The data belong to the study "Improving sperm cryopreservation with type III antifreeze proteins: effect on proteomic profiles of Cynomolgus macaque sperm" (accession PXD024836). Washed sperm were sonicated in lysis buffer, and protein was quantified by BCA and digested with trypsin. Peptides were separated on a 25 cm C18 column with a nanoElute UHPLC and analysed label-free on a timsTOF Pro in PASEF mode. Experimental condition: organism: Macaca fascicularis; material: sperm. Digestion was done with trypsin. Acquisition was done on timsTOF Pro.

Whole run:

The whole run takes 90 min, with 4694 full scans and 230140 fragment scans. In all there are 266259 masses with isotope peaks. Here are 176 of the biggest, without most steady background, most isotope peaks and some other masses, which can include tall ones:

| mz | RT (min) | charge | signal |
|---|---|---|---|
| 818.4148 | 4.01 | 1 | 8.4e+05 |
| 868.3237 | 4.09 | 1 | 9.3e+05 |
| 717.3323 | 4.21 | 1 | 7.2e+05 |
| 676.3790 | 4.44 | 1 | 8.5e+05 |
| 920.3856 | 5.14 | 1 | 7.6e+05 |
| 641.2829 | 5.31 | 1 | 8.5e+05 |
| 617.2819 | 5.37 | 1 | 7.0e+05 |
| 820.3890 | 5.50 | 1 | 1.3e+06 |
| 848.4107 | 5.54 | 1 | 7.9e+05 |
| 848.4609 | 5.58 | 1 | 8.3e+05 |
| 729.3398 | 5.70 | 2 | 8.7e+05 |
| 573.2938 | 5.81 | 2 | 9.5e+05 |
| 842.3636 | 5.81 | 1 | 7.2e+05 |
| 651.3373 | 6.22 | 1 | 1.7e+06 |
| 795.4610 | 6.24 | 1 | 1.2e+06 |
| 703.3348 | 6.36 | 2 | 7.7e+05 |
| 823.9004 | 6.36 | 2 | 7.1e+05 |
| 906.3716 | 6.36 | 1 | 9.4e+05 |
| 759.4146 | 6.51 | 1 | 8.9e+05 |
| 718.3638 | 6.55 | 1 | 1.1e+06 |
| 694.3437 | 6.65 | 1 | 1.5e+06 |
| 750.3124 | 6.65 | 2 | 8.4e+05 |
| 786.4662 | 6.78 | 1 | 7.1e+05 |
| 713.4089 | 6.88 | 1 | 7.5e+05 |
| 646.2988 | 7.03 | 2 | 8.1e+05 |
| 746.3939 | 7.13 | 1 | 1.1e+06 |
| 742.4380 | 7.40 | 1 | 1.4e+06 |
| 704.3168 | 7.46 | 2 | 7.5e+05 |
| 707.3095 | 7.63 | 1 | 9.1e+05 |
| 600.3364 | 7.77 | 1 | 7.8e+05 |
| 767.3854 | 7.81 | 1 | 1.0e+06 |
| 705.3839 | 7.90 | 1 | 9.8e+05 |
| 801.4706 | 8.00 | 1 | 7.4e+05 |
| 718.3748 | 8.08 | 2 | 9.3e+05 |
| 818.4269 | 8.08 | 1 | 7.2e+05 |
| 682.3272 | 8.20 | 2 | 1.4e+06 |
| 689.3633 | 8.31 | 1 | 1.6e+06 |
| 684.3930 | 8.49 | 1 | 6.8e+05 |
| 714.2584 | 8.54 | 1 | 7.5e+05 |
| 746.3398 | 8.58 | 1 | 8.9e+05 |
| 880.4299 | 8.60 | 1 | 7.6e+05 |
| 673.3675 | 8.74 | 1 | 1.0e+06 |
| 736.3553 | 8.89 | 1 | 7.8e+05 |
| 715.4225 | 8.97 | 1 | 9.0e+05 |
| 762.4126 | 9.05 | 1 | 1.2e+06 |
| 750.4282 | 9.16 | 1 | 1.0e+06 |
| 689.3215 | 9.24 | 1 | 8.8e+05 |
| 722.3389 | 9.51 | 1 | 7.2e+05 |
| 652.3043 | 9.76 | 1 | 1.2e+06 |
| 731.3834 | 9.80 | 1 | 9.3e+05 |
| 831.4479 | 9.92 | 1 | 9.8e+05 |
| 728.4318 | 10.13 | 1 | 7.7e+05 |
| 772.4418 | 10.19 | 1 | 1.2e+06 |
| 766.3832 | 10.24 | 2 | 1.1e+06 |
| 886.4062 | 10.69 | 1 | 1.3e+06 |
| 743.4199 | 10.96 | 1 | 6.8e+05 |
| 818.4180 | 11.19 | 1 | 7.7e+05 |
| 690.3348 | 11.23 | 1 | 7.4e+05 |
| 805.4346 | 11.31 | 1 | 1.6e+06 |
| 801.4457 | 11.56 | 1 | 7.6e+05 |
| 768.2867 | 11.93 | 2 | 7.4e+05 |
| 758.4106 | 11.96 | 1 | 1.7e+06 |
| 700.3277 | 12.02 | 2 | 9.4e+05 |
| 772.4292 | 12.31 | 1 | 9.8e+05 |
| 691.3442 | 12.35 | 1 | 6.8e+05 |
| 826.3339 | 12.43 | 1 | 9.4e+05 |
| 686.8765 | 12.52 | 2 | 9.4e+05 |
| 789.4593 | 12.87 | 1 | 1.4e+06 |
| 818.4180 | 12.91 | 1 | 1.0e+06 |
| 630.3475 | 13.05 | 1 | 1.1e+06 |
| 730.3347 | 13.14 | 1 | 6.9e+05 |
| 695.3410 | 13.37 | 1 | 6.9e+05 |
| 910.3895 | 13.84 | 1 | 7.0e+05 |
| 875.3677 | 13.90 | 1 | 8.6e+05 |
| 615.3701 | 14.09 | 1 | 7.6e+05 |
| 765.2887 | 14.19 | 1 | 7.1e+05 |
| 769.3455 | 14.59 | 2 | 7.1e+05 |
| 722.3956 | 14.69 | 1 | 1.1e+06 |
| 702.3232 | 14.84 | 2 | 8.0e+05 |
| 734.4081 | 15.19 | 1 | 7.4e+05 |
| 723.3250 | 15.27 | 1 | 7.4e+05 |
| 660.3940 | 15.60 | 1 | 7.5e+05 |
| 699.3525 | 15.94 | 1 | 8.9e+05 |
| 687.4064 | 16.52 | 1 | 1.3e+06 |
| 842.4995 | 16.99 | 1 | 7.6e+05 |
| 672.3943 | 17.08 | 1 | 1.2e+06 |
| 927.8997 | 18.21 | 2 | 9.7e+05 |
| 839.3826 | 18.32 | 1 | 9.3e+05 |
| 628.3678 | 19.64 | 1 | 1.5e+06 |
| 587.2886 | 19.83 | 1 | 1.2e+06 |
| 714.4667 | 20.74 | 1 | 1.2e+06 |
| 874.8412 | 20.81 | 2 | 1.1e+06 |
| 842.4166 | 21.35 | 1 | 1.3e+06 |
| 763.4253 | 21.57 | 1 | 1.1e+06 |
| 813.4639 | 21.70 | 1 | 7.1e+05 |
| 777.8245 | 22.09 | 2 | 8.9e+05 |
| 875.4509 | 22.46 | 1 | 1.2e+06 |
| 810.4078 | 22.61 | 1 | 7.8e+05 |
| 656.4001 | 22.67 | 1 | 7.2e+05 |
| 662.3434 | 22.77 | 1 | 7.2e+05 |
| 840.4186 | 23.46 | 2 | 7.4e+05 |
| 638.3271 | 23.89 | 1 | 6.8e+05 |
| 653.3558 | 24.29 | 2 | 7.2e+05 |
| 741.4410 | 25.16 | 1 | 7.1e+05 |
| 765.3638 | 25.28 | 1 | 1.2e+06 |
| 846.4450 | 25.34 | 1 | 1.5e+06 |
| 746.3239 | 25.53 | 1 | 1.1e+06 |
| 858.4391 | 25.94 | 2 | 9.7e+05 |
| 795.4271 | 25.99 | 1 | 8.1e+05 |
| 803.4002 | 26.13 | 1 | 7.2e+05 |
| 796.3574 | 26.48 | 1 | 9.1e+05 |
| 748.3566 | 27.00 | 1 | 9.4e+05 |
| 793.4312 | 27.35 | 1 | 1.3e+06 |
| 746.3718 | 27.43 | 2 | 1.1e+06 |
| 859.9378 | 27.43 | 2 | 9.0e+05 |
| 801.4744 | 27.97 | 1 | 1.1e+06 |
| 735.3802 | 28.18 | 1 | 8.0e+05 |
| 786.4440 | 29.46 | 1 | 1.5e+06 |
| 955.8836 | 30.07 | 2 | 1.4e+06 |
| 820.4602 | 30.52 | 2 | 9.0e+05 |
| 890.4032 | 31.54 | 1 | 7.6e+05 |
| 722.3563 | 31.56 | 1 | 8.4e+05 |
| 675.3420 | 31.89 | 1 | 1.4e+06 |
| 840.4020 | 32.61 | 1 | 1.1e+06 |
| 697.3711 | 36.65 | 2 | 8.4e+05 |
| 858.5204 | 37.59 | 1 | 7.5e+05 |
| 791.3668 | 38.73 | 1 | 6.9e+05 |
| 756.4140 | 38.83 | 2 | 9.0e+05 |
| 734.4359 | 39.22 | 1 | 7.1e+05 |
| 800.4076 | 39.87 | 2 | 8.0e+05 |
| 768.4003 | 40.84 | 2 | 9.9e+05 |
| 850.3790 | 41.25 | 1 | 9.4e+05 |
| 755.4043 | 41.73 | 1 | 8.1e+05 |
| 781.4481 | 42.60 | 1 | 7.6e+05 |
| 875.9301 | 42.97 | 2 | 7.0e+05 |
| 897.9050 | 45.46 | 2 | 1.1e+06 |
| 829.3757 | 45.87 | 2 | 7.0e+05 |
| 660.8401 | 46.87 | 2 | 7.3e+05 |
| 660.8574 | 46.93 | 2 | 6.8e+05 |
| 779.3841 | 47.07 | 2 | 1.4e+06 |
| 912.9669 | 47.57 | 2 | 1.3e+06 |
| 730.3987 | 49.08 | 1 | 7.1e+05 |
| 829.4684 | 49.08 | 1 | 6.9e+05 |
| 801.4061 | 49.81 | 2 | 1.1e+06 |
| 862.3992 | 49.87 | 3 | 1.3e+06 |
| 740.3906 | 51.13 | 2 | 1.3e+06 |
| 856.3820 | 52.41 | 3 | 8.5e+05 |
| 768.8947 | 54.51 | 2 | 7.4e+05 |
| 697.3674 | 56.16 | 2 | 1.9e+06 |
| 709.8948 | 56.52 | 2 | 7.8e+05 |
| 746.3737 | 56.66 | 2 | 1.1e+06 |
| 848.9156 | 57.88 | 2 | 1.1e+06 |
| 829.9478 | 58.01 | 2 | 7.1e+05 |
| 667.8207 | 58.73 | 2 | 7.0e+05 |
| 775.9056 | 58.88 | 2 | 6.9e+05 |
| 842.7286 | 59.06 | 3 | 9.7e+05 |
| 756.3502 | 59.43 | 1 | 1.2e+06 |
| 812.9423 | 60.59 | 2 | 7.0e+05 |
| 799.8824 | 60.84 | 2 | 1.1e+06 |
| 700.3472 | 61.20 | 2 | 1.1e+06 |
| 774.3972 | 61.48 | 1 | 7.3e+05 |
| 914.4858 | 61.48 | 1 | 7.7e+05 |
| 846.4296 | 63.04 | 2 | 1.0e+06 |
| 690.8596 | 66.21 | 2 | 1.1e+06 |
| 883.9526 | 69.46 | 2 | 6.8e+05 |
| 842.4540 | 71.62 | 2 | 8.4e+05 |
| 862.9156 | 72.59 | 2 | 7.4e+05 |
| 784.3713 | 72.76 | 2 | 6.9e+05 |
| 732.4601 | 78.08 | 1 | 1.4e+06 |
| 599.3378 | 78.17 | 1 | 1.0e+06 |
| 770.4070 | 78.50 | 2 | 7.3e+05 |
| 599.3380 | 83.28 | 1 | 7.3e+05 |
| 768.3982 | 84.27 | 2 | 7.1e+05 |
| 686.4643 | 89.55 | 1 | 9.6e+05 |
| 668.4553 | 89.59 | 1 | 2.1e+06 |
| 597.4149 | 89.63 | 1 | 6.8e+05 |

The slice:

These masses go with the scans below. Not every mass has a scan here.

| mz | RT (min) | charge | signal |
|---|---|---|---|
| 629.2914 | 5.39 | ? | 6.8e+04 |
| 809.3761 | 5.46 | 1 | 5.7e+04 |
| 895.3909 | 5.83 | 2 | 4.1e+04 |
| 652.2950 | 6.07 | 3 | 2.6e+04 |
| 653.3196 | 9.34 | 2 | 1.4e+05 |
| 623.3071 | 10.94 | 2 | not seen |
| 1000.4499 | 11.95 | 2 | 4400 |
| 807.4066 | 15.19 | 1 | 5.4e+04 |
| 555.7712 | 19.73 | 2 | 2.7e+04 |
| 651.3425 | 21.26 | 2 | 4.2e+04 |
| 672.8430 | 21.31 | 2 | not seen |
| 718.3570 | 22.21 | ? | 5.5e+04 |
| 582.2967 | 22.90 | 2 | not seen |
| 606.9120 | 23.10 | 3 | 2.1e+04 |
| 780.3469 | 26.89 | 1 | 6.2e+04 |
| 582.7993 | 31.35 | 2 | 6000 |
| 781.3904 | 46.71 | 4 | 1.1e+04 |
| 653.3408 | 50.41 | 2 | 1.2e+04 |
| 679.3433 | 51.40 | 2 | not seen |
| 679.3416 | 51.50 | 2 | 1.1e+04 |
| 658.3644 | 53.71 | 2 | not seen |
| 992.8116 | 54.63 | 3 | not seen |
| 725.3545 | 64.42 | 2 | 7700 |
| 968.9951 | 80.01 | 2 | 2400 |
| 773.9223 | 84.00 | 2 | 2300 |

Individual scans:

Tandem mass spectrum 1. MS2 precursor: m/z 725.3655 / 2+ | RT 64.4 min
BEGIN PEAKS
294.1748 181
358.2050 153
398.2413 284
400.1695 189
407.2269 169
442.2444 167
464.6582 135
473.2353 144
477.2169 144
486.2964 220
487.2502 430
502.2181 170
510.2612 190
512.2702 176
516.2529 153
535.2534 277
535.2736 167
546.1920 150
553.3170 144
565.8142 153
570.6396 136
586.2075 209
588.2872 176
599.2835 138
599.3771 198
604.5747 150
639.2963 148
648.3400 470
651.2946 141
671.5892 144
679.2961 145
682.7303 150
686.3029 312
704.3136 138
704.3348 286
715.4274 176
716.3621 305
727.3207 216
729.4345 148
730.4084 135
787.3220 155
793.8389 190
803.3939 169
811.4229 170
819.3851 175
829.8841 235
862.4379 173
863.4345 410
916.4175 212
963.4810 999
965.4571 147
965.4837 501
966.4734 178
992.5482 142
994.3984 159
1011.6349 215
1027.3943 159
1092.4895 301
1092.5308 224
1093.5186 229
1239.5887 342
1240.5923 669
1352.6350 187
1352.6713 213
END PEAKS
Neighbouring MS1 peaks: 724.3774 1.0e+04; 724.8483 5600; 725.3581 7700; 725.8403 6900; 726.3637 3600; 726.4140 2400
Putative IDs:
- PLFETDVLSSWR - firm
Annotation: 535.2534 is y4+, 648.3400 is y5+, 862.4379 is y7+, 963.4810 is y8+, 1092.5308 is y9+, 1239.5887 is y10+, 1352.6713 is y11+, 358.2050 is b3+, 487.2502 is b4+, 473.2353 is y8-H2O++, 716.3621 is parent-H2O++

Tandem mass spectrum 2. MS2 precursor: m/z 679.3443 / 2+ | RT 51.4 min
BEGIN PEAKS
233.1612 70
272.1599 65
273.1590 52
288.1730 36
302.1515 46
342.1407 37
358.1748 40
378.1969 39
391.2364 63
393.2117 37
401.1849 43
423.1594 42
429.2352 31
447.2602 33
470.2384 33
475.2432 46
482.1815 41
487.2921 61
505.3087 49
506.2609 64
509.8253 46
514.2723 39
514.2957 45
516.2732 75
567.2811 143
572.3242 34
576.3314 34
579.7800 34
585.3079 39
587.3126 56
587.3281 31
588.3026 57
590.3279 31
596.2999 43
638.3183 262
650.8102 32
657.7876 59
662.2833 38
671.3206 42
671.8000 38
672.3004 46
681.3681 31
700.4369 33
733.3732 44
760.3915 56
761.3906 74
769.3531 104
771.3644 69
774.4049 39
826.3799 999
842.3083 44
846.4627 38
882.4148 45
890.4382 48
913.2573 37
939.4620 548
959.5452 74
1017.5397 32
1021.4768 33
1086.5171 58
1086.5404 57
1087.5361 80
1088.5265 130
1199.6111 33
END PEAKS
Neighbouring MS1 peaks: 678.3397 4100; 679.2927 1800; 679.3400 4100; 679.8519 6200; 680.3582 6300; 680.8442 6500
Putative IDs:
- SALFLGMAYGATR - firm
Annotation: 567.2811 is y5+, 638.3183 is y6+, 769.3531 is y7+, 826.3799 is y8+, 939.4620 is y9+, 470.2384 is y9++, 1086.5404 is y10+, 1199.6111 is y11+, 272.1599 is b3+, 514.2957 is b5-H2O+, 302.1515 is internal LGM

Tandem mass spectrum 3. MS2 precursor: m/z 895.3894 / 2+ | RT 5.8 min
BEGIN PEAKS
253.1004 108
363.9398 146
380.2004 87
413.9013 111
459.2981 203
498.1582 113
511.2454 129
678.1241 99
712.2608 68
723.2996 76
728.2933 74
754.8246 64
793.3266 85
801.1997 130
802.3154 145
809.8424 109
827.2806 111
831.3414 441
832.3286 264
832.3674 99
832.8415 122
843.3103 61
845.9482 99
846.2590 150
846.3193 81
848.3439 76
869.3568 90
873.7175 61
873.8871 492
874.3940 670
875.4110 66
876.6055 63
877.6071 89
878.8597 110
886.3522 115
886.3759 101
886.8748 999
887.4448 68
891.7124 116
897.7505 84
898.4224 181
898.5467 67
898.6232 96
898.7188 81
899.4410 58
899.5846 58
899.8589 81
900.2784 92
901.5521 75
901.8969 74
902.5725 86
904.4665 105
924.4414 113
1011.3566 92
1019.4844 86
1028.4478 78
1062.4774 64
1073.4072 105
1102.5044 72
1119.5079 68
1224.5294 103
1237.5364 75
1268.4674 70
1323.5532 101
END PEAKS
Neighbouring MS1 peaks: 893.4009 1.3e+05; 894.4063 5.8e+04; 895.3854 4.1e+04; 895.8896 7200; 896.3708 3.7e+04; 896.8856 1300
Putative IDs:
- KHNMC[+57.0215]GDTEEEK[+43.0058]IR - good
Annotation: 459.2981 is y3+, 1062.4774 is y8+, 1119.5079 is y9+, 831.3414 is y13++, 380.2004 is b3+, 511.2454 is b4+, 728.2933 is b6+, 843.3103 is b7+, 1073.4072 is b9+, 1102.5044 is y9-NH3+, 886.3759 is parent-H2O++, 886.8748 is parent-NH3++

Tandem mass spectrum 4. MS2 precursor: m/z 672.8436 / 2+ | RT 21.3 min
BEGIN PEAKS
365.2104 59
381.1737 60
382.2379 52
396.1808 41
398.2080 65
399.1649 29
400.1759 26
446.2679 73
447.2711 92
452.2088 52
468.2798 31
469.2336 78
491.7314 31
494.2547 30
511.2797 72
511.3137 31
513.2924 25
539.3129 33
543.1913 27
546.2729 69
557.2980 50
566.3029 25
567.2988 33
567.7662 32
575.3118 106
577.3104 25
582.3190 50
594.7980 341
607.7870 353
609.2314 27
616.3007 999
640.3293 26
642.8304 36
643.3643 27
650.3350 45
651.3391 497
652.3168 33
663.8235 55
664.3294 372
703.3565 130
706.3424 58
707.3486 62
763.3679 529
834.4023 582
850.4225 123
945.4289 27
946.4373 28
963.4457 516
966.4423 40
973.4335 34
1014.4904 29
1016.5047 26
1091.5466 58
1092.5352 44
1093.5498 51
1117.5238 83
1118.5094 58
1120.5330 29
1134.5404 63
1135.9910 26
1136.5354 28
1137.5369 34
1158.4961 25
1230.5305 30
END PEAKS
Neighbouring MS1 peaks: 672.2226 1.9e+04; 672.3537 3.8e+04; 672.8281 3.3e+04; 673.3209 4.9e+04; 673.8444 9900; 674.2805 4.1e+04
Putative IDs:
- LPK[+43.0058]EAGMETAVR - good
Annotation: 446.2679 is y4+, 575.3118 is y5+, 706.3424 is y6+, 763.3679 is y7+, 834.4023 is y8+, 963.4457 is y9+, 1134.5404 is y10+, 567.7662 is y10++, 616.3007 is y11++, 382.2379 is b3+, 511.2797 is b4+, 582.3190 is b5+, 557.2980 is y5-H2O+, 945.4289 is y9-H2O+, 1117.5238 is y10-NH3+, 607.7870 is y11-NH3++, 365.2104 is b3-NH3+, 494.2547 is b4-NH3+, 491.7314 is b9-H2O++, 664.3294 is parent-NH3++, 469.2336 is internal PK[+43.0058]EA, 946.4373 is y9-H2O+ iso1

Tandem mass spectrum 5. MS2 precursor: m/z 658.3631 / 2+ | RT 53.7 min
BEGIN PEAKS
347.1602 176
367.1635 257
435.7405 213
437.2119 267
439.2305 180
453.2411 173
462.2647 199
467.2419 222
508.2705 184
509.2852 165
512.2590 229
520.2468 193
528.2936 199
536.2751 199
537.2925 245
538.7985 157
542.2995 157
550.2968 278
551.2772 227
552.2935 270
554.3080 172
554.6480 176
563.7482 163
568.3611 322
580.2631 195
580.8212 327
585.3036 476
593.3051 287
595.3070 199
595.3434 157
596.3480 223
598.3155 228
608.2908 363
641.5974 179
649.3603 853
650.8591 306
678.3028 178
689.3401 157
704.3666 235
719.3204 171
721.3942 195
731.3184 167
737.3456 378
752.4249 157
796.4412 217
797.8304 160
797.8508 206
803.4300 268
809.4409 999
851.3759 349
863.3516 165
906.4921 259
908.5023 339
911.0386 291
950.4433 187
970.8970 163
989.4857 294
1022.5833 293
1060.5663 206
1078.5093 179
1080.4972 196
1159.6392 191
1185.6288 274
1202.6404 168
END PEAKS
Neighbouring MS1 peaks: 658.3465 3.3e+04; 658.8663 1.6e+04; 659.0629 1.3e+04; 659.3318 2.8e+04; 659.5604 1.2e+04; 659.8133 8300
Putative IDs: not identified

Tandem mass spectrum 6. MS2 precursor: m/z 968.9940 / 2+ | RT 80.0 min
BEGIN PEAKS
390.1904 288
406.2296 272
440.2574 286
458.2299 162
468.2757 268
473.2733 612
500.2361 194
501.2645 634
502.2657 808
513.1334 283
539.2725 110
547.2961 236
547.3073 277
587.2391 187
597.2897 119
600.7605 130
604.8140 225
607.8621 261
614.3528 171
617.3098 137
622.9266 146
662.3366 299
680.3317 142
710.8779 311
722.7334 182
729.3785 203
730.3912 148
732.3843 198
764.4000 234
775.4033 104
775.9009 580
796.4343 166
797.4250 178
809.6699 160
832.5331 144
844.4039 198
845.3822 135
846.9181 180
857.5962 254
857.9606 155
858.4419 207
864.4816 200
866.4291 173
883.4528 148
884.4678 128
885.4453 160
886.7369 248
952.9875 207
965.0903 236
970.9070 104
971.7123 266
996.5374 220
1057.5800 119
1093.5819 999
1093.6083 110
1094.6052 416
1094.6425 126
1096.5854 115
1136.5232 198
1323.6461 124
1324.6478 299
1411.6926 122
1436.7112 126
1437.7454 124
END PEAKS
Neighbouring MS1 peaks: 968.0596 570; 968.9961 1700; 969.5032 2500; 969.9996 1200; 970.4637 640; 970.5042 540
Putative IDs:
- [-17.0265]-QLYLLDDPLSAVDAHVGK - firm
Annotation: 440.2574 is y4+, 796.4343 is y8+, 883.4528 is y9+, 996.5374 is y10+, 1093.6083 is y11+, 547.3073 is y11++, 604.8140 is y12++, 1323.6461 is y13+, 662.3366 is y13++, 1436.7112 is y14+, 775.4033 is y15++, 501.2645 is b4+, 614.3528 is b5+, 729.3785 is b6+, 844.4039 is b7+, 866.4291 is y9-NH3+, 858.4419 is b16-H2O++, 473.2733 is a4+, 468.2757 is internal PLSAV

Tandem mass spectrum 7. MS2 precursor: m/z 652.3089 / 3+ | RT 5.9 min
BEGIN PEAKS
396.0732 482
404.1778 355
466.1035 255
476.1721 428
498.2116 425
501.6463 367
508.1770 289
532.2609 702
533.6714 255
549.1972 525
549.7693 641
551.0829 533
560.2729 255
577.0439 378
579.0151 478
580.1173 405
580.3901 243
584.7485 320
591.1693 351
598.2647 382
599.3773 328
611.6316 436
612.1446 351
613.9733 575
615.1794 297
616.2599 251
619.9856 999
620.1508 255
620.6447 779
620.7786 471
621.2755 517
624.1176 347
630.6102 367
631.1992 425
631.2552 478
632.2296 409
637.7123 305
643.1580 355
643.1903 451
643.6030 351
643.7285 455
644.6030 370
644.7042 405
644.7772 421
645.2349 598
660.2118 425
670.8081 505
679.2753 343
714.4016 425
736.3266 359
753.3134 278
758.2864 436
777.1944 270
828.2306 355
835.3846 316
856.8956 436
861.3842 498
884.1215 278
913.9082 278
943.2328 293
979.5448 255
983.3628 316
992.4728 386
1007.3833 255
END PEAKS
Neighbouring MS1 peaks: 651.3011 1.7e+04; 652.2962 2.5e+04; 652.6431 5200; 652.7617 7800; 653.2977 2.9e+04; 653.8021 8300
Putative IDs: not identified

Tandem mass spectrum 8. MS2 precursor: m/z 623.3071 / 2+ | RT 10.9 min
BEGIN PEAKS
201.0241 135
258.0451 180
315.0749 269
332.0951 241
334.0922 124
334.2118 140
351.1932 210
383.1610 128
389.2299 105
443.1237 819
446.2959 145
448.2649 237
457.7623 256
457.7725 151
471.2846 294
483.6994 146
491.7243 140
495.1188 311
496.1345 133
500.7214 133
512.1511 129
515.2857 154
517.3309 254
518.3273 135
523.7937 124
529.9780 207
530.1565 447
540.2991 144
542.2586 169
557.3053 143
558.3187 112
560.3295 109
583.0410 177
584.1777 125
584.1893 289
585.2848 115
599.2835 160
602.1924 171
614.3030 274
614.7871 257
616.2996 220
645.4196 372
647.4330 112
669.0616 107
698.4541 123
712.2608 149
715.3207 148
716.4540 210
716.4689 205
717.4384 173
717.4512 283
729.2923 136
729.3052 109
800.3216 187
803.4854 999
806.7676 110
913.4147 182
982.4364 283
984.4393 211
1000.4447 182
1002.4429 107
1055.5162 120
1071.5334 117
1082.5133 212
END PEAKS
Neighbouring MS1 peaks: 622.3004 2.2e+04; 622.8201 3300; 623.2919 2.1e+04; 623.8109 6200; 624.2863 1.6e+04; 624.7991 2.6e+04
Putative IDs:
- C[+39.9949]GGGQSAKALSVK - fair
Annotation: 446.2959 is y4+, 517.3309 is y5+, 645.4196 is y6+, 716.4689 is y7+, 803.4854 is y8+, 315.0749 is b4+, 443.1237 is b5+, 530.1565 is b6+, 729.2923 is b8+, 800.3216 is b9+, 913.4147 is b10+, 1000.4447 is b11+, 500.7214 is b11++, 698.4541 is y7-H2O+, 457.7725 is y9-NH3++, 512.1511 is b6-H2O+, 584.1777 is b7-NH3+, 712.2608 is b8-NH3+, 982.4364 is b11-H2O+, 491.7243 is b11-H2O++, 1082.5133 is b12-NH3+, 614.3030 is parent-H2O++, 614.7871 is parent-NH3++

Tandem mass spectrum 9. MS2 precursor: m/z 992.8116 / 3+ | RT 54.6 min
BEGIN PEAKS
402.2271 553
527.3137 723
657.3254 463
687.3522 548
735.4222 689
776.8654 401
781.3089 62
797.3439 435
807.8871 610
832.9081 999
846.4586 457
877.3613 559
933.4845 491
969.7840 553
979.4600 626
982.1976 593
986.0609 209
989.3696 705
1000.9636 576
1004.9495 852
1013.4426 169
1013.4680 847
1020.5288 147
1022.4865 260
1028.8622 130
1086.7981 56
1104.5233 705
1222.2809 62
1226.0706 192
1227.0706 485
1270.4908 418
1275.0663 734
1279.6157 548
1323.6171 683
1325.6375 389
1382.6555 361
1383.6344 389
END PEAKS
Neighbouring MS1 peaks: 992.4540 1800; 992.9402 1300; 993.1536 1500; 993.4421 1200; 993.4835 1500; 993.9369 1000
Putative IDs:
- VINLSPFENKEETYEYSSPYAIAPSK - good
Annotation: 402.2271 is y4+, 846.4586 is y8+, 933.4845 is y9+, 1020.5288 is y10+, 1325.6375 is y23++, 1382.6555 is y24++, 527.3137 is b5+, 832.9081 is b14++, 1022.4865 is b17++, 1323.6171 is b23++, 1013.4680 is b17-H2O++, 1279.6157 is b22-NH3++

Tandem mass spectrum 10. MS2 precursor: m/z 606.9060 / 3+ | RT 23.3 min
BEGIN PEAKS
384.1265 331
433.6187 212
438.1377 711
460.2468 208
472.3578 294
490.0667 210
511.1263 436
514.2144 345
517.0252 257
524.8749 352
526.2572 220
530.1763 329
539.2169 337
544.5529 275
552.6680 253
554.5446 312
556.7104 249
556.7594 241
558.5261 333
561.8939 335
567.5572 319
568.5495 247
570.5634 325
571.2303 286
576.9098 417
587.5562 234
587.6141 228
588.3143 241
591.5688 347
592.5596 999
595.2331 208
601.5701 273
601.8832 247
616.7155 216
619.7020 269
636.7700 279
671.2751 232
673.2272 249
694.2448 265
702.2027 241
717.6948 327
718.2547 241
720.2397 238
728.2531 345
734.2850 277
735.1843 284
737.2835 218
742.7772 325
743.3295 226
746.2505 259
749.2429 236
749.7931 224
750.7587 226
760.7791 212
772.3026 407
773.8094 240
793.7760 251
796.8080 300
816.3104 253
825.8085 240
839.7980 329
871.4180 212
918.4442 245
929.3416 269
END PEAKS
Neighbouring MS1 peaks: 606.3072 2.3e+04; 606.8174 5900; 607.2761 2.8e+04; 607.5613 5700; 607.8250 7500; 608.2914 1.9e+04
Putative IDs: not identified

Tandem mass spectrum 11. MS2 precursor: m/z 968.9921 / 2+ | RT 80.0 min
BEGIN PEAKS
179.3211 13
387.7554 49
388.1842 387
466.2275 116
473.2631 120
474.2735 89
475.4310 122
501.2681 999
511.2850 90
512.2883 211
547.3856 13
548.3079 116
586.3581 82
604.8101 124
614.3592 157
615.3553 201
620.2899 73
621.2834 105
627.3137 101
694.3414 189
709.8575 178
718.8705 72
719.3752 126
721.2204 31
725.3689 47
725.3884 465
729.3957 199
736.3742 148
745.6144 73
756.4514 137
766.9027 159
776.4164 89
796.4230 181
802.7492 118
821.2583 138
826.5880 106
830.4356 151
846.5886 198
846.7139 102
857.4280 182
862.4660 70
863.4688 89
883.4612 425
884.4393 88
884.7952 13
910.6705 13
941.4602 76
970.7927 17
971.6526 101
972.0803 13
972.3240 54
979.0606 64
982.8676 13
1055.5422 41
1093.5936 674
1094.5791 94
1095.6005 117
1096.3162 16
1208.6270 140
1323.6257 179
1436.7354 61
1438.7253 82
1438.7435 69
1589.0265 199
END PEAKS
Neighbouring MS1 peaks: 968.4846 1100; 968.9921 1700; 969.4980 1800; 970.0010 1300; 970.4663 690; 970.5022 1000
The same precursor as scan 6 and at about the same time. The peaks in common include that scan's b4+, b5+, y8+, y9+, y11+, y12++ and y14+.
Putative IDs:
- [-17.0265]-QLYLLDDPLSAVDAHVGK - firm
Annotation: 725.3884 is y7+, 796.4230 is y8+, 883.4612 is y9+, 1093.5936 is y11+, 1208.6270 is y12+, 604.8101 is y12++, 1436.7354 is y14+, 718.8705 is y14++, 388.1842 is b3+, 501.2681 is b4+, 614.3592 is b5+, 941.4602 is b8+, 709.8575 is y14-H2O++, 766.9027 is y15-NH3++, 586.3581 is a5+

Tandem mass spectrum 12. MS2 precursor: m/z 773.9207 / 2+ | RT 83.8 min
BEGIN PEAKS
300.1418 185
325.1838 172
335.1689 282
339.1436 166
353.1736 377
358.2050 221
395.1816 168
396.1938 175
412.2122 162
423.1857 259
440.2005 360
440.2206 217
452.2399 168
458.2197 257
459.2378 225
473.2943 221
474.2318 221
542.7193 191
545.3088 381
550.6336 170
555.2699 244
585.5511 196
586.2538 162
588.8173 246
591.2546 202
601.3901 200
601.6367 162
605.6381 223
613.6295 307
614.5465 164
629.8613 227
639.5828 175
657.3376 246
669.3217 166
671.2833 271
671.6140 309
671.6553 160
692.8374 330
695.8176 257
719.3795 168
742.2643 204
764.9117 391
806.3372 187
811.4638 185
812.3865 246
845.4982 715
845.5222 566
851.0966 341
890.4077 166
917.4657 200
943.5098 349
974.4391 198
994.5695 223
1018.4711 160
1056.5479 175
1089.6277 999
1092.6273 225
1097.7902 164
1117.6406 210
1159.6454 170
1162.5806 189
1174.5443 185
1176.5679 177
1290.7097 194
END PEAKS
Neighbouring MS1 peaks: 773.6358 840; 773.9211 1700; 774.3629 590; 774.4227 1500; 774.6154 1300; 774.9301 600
Putative IDs:
- EQLSPFPFDLLLK - tentative
Annotation: 601.3901 is y5+, 845.5222 is y7+, 1089.6277 is y9+, 545.3088 is y9++, 458.2197 is b4+, 555.2699 is b5+, 1159.6454 is y10-NH3+, 353.1736 is b3-H2O+, 440.2206 is b4-H2O+, 764.9117 is parent-H2O++

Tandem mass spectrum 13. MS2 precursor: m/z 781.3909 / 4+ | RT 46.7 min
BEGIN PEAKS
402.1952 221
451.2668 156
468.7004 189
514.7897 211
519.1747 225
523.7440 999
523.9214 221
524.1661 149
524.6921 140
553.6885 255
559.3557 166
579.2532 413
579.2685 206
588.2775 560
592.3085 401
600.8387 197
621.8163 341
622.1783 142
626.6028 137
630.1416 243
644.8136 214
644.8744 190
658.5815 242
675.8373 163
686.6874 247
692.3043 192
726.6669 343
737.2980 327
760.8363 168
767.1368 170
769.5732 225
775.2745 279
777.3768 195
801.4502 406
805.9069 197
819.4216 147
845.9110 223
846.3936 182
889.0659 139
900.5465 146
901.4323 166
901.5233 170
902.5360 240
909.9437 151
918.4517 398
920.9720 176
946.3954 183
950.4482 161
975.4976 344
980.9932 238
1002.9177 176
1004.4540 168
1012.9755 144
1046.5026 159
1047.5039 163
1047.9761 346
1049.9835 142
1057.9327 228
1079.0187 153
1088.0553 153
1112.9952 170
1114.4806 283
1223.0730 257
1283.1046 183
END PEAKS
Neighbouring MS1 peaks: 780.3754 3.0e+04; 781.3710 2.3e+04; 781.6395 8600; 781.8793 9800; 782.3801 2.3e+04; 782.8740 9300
Putative IDs:
- QLHNVPENNQIPQHC[+57.0215]DVAQVQNWLLK - good
Annotation: 559.3557 is y4+, 801.4502 is y6+, 900.5465 is y7+, 514.7897 is y8++, 805.9069 is y13++, 918.4517 is y15++, 592.3085 is b5+, 1046.5026 is b9+, 523.7440 is b9++, 1047.9761 is b18++, 909.9437 is y15-NH3++, 579.2685 is b10-NH3++, 737.2980 is internal PQHC[+57.0215]DV, 1047.5039 is b9+ iso1

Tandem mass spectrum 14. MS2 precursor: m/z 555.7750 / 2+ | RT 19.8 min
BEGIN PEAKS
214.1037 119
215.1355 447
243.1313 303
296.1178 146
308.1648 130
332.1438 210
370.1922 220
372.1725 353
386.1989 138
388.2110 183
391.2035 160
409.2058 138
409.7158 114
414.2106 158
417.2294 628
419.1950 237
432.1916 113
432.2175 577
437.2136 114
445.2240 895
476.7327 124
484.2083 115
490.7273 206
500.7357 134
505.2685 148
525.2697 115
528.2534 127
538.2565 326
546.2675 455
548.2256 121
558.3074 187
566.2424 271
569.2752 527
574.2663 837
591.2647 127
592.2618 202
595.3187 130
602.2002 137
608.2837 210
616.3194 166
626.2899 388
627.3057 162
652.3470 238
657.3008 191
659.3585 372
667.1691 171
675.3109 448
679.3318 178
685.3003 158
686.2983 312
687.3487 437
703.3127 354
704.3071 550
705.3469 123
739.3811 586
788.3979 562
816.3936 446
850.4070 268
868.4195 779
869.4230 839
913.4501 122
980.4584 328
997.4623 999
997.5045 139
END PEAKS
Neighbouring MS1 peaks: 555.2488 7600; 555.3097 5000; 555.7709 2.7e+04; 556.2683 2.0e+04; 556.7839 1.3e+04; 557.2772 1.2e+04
Putative IDs: unassigned

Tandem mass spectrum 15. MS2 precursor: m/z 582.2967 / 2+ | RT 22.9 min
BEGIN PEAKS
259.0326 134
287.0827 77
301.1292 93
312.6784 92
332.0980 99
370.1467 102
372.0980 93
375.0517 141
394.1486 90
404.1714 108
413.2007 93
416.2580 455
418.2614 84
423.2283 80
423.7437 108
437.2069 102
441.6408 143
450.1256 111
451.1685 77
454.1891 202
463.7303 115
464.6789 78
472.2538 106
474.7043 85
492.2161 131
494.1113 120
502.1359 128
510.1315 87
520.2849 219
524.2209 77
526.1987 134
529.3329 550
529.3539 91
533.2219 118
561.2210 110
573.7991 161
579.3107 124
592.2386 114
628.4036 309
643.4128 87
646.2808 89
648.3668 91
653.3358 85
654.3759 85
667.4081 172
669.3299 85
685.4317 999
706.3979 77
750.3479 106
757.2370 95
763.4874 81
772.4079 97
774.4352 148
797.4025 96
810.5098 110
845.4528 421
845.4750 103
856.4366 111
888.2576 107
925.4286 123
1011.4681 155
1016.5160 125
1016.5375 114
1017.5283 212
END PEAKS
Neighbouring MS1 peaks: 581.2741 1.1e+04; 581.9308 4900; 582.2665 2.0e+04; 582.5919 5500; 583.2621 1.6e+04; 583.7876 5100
Putative IDs:
- FGNC[+57.0215]GVILQR - firm
Annotation: 416.2580 is y3+, 529.3539 is y4+, 628.4036 is y5+, 685.4317 is y6+, 845.4750 is y7+, 423.2283 is y7++, 1016.5375 is y9+, 301.1292 is b3-H2O+, 573.7991 is parent-NH3++, 332.0980 is internal GNC[+57.0215]

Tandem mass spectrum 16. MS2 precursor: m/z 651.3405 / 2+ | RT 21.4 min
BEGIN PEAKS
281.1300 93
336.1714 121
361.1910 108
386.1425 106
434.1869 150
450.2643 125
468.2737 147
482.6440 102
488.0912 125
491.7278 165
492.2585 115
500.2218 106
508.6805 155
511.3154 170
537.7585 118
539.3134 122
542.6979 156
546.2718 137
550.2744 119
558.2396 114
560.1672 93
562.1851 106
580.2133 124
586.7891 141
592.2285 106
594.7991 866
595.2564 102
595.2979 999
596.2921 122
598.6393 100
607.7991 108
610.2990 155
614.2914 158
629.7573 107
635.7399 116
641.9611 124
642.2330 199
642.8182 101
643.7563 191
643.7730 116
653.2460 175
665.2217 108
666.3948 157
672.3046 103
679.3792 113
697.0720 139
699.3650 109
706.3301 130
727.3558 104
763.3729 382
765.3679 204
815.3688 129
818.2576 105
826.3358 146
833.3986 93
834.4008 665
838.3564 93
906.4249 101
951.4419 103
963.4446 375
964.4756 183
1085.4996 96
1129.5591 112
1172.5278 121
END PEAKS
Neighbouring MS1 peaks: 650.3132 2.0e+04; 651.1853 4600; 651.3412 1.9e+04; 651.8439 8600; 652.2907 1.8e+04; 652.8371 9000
Relative to scan 4, the neutral mass is about 43.01 Da lighter. The peaks in common include scan 4's y7+, y8+ and y9+. Moved by the same mass, divided by the ion's charge: that scan's b4+ to 468.2737, b5+ to 539.3134, y10++ to 546.2718, y11++ to 594.7991.
Putative IDs:
- LPKEAGMETAVR - good
Annotation: 763.3729 is y7+, 834.4008 is y8+, 963.4446 is y9+, 546.2718 is y10++, 594.7991 is y11++, 468.2737 is b4+, 539.3134 is b5+, 537.7585 is y10-NH3++, 450.2643 is b4-H2O+, 511.3154 is a5+, 642.8182 is parent-NH3++, 614.2914 is internal PKEAGM, 595.2979 is y11++ iso1

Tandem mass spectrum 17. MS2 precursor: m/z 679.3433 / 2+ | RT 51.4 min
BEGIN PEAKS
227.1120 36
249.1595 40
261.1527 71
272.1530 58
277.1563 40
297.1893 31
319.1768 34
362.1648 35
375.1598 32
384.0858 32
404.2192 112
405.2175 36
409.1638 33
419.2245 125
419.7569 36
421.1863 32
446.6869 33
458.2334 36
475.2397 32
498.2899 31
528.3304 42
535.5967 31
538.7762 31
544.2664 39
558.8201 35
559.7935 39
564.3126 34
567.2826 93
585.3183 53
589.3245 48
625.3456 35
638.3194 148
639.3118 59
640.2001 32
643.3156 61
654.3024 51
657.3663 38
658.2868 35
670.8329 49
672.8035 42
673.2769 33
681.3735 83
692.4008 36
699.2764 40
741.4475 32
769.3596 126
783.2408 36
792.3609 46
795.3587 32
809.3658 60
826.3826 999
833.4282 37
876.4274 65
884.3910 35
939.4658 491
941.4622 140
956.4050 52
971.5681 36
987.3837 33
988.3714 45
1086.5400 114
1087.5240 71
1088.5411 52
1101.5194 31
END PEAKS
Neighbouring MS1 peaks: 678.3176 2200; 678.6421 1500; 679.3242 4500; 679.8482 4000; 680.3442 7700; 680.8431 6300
Same precursor as scan 2 and at about the same time. Shared peaks include scan 2's b3+, y5+, y6+, y7+, y8+, y9+ and y10+.
Putative IDs:
- SALFLGMAYGATR - firm
Annotation: 404.2192 is y4+, 567.2826 is y5+, 638.3194 is y6+, 769.3596 is y7+, 826.3826 is y8+, 939.4658 is y9+, 1086.5400 is y10+, 272.1530 is b3+, 419.2245 is b4+, 589.3245 is b6+, 809.3658 is y8-NH3+, 670.8329 is parent-NH3++

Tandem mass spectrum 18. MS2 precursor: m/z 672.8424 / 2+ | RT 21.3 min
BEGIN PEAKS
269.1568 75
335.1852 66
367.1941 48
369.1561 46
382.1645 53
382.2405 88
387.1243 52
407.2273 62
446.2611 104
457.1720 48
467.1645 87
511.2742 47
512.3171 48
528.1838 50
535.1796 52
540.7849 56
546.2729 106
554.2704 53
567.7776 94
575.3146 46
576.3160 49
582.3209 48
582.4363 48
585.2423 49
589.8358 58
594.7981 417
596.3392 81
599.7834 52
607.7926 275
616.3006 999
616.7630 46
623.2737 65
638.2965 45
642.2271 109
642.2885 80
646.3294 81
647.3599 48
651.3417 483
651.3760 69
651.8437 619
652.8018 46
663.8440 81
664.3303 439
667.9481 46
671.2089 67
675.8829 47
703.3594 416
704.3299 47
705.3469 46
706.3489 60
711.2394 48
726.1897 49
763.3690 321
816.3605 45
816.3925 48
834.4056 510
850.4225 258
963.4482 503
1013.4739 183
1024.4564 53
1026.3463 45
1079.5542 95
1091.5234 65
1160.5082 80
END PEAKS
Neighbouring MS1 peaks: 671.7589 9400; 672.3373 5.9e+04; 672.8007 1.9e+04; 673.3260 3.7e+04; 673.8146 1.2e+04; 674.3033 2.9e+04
Same precursor as scan 4 and at about the same time. Recurring here: that scan's b5+, y5+, y6+, y7+, y8+, y9+, y10++ and y11++.
Putative IDs:
- LPK[+43.0058]EAGMETAVR - fair
- [+43.0058]-LPKEAGMETAVR - speculative
Annotation (top candidate): 575.3146 is y5+, 706.3489 is y6+, 763.3690 is y7+, 834.4056 is y8+, 963.4482 is y9+, 567.7776 is y10++, 616.3006 is y11++, 382.2405 is b3+, 582.3209 is b5+, 816.3925 is y8-H2O+, 607.7926 is y11-NH3++, 663.8440 is parent-H2O++, 664.3303 is parent-NH3++, 269.1568 is internal PK[+43.0058]

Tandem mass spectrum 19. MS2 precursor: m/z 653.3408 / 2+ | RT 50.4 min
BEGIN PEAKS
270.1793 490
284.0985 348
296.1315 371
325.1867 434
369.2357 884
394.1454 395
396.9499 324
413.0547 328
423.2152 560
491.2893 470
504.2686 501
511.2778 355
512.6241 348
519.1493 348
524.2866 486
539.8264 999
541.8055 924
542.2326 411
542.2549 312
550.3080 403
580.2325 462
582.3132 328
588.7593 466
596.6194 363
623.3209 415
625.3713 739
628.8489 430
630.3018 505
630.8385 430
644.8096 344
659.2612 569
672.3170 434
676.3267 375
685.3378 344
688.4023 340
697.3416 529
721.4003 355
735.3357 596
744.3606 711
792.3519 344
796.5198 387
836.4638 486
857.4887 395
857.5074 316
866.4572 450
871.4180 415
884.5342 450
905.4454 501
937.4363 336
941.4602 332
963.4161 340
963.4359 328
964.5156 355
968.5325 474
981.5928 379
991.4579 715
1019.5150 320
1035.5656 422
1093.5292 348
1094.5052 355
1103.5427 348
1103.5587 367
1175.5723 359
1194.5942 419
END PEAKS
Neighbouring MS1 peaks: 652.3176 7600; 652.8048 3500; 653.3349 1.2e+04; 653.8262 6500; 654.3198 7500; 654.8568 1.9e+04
Putative IDs:
- LVGVFHTEYGAL - tentative
Annotation: 937.4363 is y8+, 1093.5292 is y10+, 270.1793 is b3+, 1103.5587 is b10+

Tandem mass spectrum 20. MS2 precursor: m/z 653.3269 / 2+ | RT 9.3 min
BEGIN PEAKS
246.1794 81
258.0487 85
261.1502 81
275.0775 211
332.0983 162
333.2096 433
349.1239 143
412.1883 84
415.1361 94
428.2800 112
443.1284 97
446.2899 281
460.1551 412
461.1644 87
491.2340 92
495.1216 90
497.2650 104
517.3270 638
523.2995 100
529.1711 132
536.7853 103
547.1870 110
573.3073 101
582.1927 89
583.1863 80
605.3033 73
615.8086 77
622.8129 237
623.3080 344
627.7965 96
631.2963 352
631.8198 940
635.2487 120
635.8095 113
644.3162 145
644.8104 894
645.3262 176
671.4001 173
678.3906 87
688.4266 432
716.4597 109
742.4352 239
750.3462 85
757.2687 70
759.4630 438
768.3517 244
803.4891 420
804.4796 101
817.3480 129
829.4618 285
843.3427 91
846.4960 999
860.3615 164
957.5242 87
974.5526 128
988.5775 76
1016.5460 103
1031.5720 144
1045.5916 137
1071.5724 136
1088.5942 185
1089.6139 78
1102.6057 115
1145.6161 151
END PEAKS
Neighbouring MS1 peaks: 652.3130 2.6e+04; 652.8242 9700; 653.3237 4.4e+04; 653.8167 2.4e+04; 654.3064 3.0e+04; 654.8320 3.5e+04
Putative IDs:
- C[+57.0215]GGGQSAK[+43.0058]ALSVK - good
Annotation: 246.1794 is y2+, 333.2096 is y3+, 446.2899 is y4+, 517.3270 is y5+, 688.4266 is y6+, 759.4630 is y7+, 846.4960 is y8+, 974.5526 is y9+, 1031.5720 is y10+, 1088.5942 is y11+, 1145.6161 is y12+, 573.3073 is y12++, 275.0775 is b3+, 332.0983 is b4+, 460.1551 is b5+, 547.1870 is b6+, 860.3615 is b9+, 428.2800 is y4-H2O+, 671.4001 is y6-NH3+, 742.4352 is y7-NH3+, 829.4618 is y8-NH3+, 957.5242 is y9-NH3+, 1071.5724 is y11-NH3+, 443.1284 is b5-NH3+, 529.1711 is b6-H2O+, 644.3162 is parent-H2O++, 644.8104 is parent-NH3++

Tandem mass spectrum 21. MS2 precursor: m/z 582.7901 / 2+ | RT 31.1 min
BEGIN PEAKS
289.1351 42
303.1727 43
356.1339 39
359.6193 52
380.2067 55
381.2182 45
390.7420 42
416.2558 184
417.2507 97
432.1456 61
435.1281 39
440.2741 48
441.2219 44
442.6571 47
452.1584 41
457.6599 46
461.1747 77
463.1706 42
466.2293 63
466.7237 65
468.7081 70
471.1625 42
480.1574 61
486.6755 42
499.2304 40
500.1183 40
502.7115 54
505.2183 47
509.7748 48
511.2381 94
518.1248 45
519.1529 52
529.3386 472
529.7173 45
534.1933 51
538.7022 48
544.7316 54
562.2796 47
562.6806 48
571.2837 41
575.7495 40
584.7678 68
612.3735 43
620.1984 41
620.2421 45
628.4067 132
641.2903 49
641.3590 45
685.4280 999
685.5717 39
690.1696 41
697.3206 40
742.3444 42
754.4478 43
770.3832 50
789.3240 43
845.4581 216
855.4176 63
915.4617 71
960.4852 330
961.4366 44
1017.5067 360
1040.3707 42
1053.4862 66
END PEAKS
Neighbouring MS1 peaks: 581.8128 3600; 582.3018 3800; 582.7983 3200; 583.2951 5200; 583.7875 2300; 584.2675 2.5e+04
Relative to scan 15, this peptide measures about 0.99 Da heavier. Shared peaks include scan 15's y3+, y5+, y6+ and y7+. Moved by the same mass: scan 15's y9+ to 1017.5067.
Putative IDs:
- FGN[+0.9840]C[+57.0215]GVILQR - firm
Annotation: 303.1727 is y2+, 416.2558 is y3+, 529.3386 is y4+, 628.4067 is y5+, 685.4280 is y6+, 845.4581 is y7+, 960.4852 is y8+, 1017.5067 is y9+, 480.1574 is b4+, 519.1529 is b5-H2O+, 452.1584 is a4+

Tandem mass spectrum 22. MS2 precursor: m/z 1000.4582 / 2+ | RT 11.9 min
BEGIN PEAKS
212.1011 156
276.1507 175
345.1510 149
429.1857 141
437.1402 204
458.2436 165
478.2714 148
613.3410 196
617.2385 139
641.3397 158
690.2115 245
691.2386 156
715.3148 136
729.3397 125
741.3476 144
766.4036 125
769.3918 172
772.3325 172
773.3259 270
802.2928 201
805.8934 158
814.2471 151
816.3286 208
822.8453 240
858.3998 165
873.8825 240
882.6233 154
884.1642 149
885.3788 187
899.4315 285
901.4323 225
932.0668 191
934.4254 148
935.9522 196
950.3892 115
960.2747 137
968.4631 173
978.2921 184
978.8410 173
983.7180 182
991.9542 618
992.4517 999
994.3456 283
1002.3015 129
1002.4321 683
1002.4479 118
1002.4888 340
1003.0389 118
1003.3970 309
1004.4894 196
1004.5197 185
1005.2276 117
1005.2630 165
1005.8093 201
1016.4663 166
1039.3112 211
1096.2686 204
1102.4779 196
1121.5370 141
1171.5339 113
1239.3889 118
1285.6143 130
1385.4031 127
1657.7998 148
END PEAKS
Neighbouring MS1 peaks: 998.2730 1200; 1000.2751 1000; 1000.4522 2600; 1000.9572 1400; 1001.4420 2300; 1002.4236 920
Putative IDs:
- VLQHYQESDKGEELGPGN - tentative
Annotation: 715.3148 is y7+, 772.3325 is y8+, 1102.4779 is y11+, 478.2714 is b4+, 641.3397 is b5+, 769.3918 is b6+, 1285.6143 is b11+, 934.4254 is b17++, 885.3788 is y16-H2O++, 968.4631 is b8-NH3+, 613.3410 is a5+, 991.9542 is parent-NH3++, 992.4517 is parent-NH3++ iso1

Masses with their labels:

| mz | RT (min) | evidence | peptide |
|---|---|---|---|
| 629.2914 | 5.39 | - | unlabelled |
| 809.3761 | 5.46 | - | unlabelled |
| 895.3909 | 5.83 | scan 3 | KHNMC[+57.0215]GDTEEEK[+43.0058]IR |
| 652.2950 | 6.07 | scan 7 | unlabelled |
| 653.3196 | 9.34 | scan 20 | C[+57.0215]GGGQSAK[+43.0058]ALSVK |
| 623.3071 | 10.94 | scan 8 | C[+39.9949]GGGQSAKALSVK (uncertain) |
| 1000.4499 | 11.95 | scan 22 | VLQHYQESDKGEELGPGN (uncertain) |
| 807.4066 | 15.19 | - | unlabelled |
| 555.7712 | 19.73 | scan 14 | unlabelled |
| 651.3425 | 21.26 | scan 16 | LPKEAGMETAVR |
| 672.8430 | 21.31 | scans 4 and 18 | LPK[+43.0058]EAGMETAVR |
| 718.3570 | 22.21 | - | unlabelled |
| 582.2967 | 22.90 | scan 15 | FGNC[+57.0215]GVILQR |
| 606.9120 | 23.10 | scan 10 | unlabelled |
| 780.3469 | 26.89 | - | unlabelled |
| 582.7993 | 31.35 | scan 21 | FGN[+0.9840]C[+57.0215]GVILQR |
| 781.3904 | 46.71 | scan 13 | QLHNVPENNQIPQHC[+57.0215]DVAQVQNWLLK |
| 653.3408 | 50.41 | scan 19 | LVGVFHTEYGAL (uncertain) |
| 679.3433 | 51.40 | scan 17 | SALFLGMAYGATR |
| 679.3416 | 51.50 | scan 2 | SALFLGMAYGATR |
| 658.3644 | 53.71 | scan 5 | unlabelled |
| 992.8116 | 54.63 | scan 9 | VINLSPFENKEETYEYSSPYAIAPSK |
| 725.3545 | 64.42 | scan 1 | PLFETDVLSSWR |
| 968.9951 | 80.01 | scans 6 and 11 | [-17.0265]-QLYLLDDPLSAVDAHVGK |
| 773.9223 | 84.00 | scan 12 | EQLSPFPFDLLLK (uncertain) |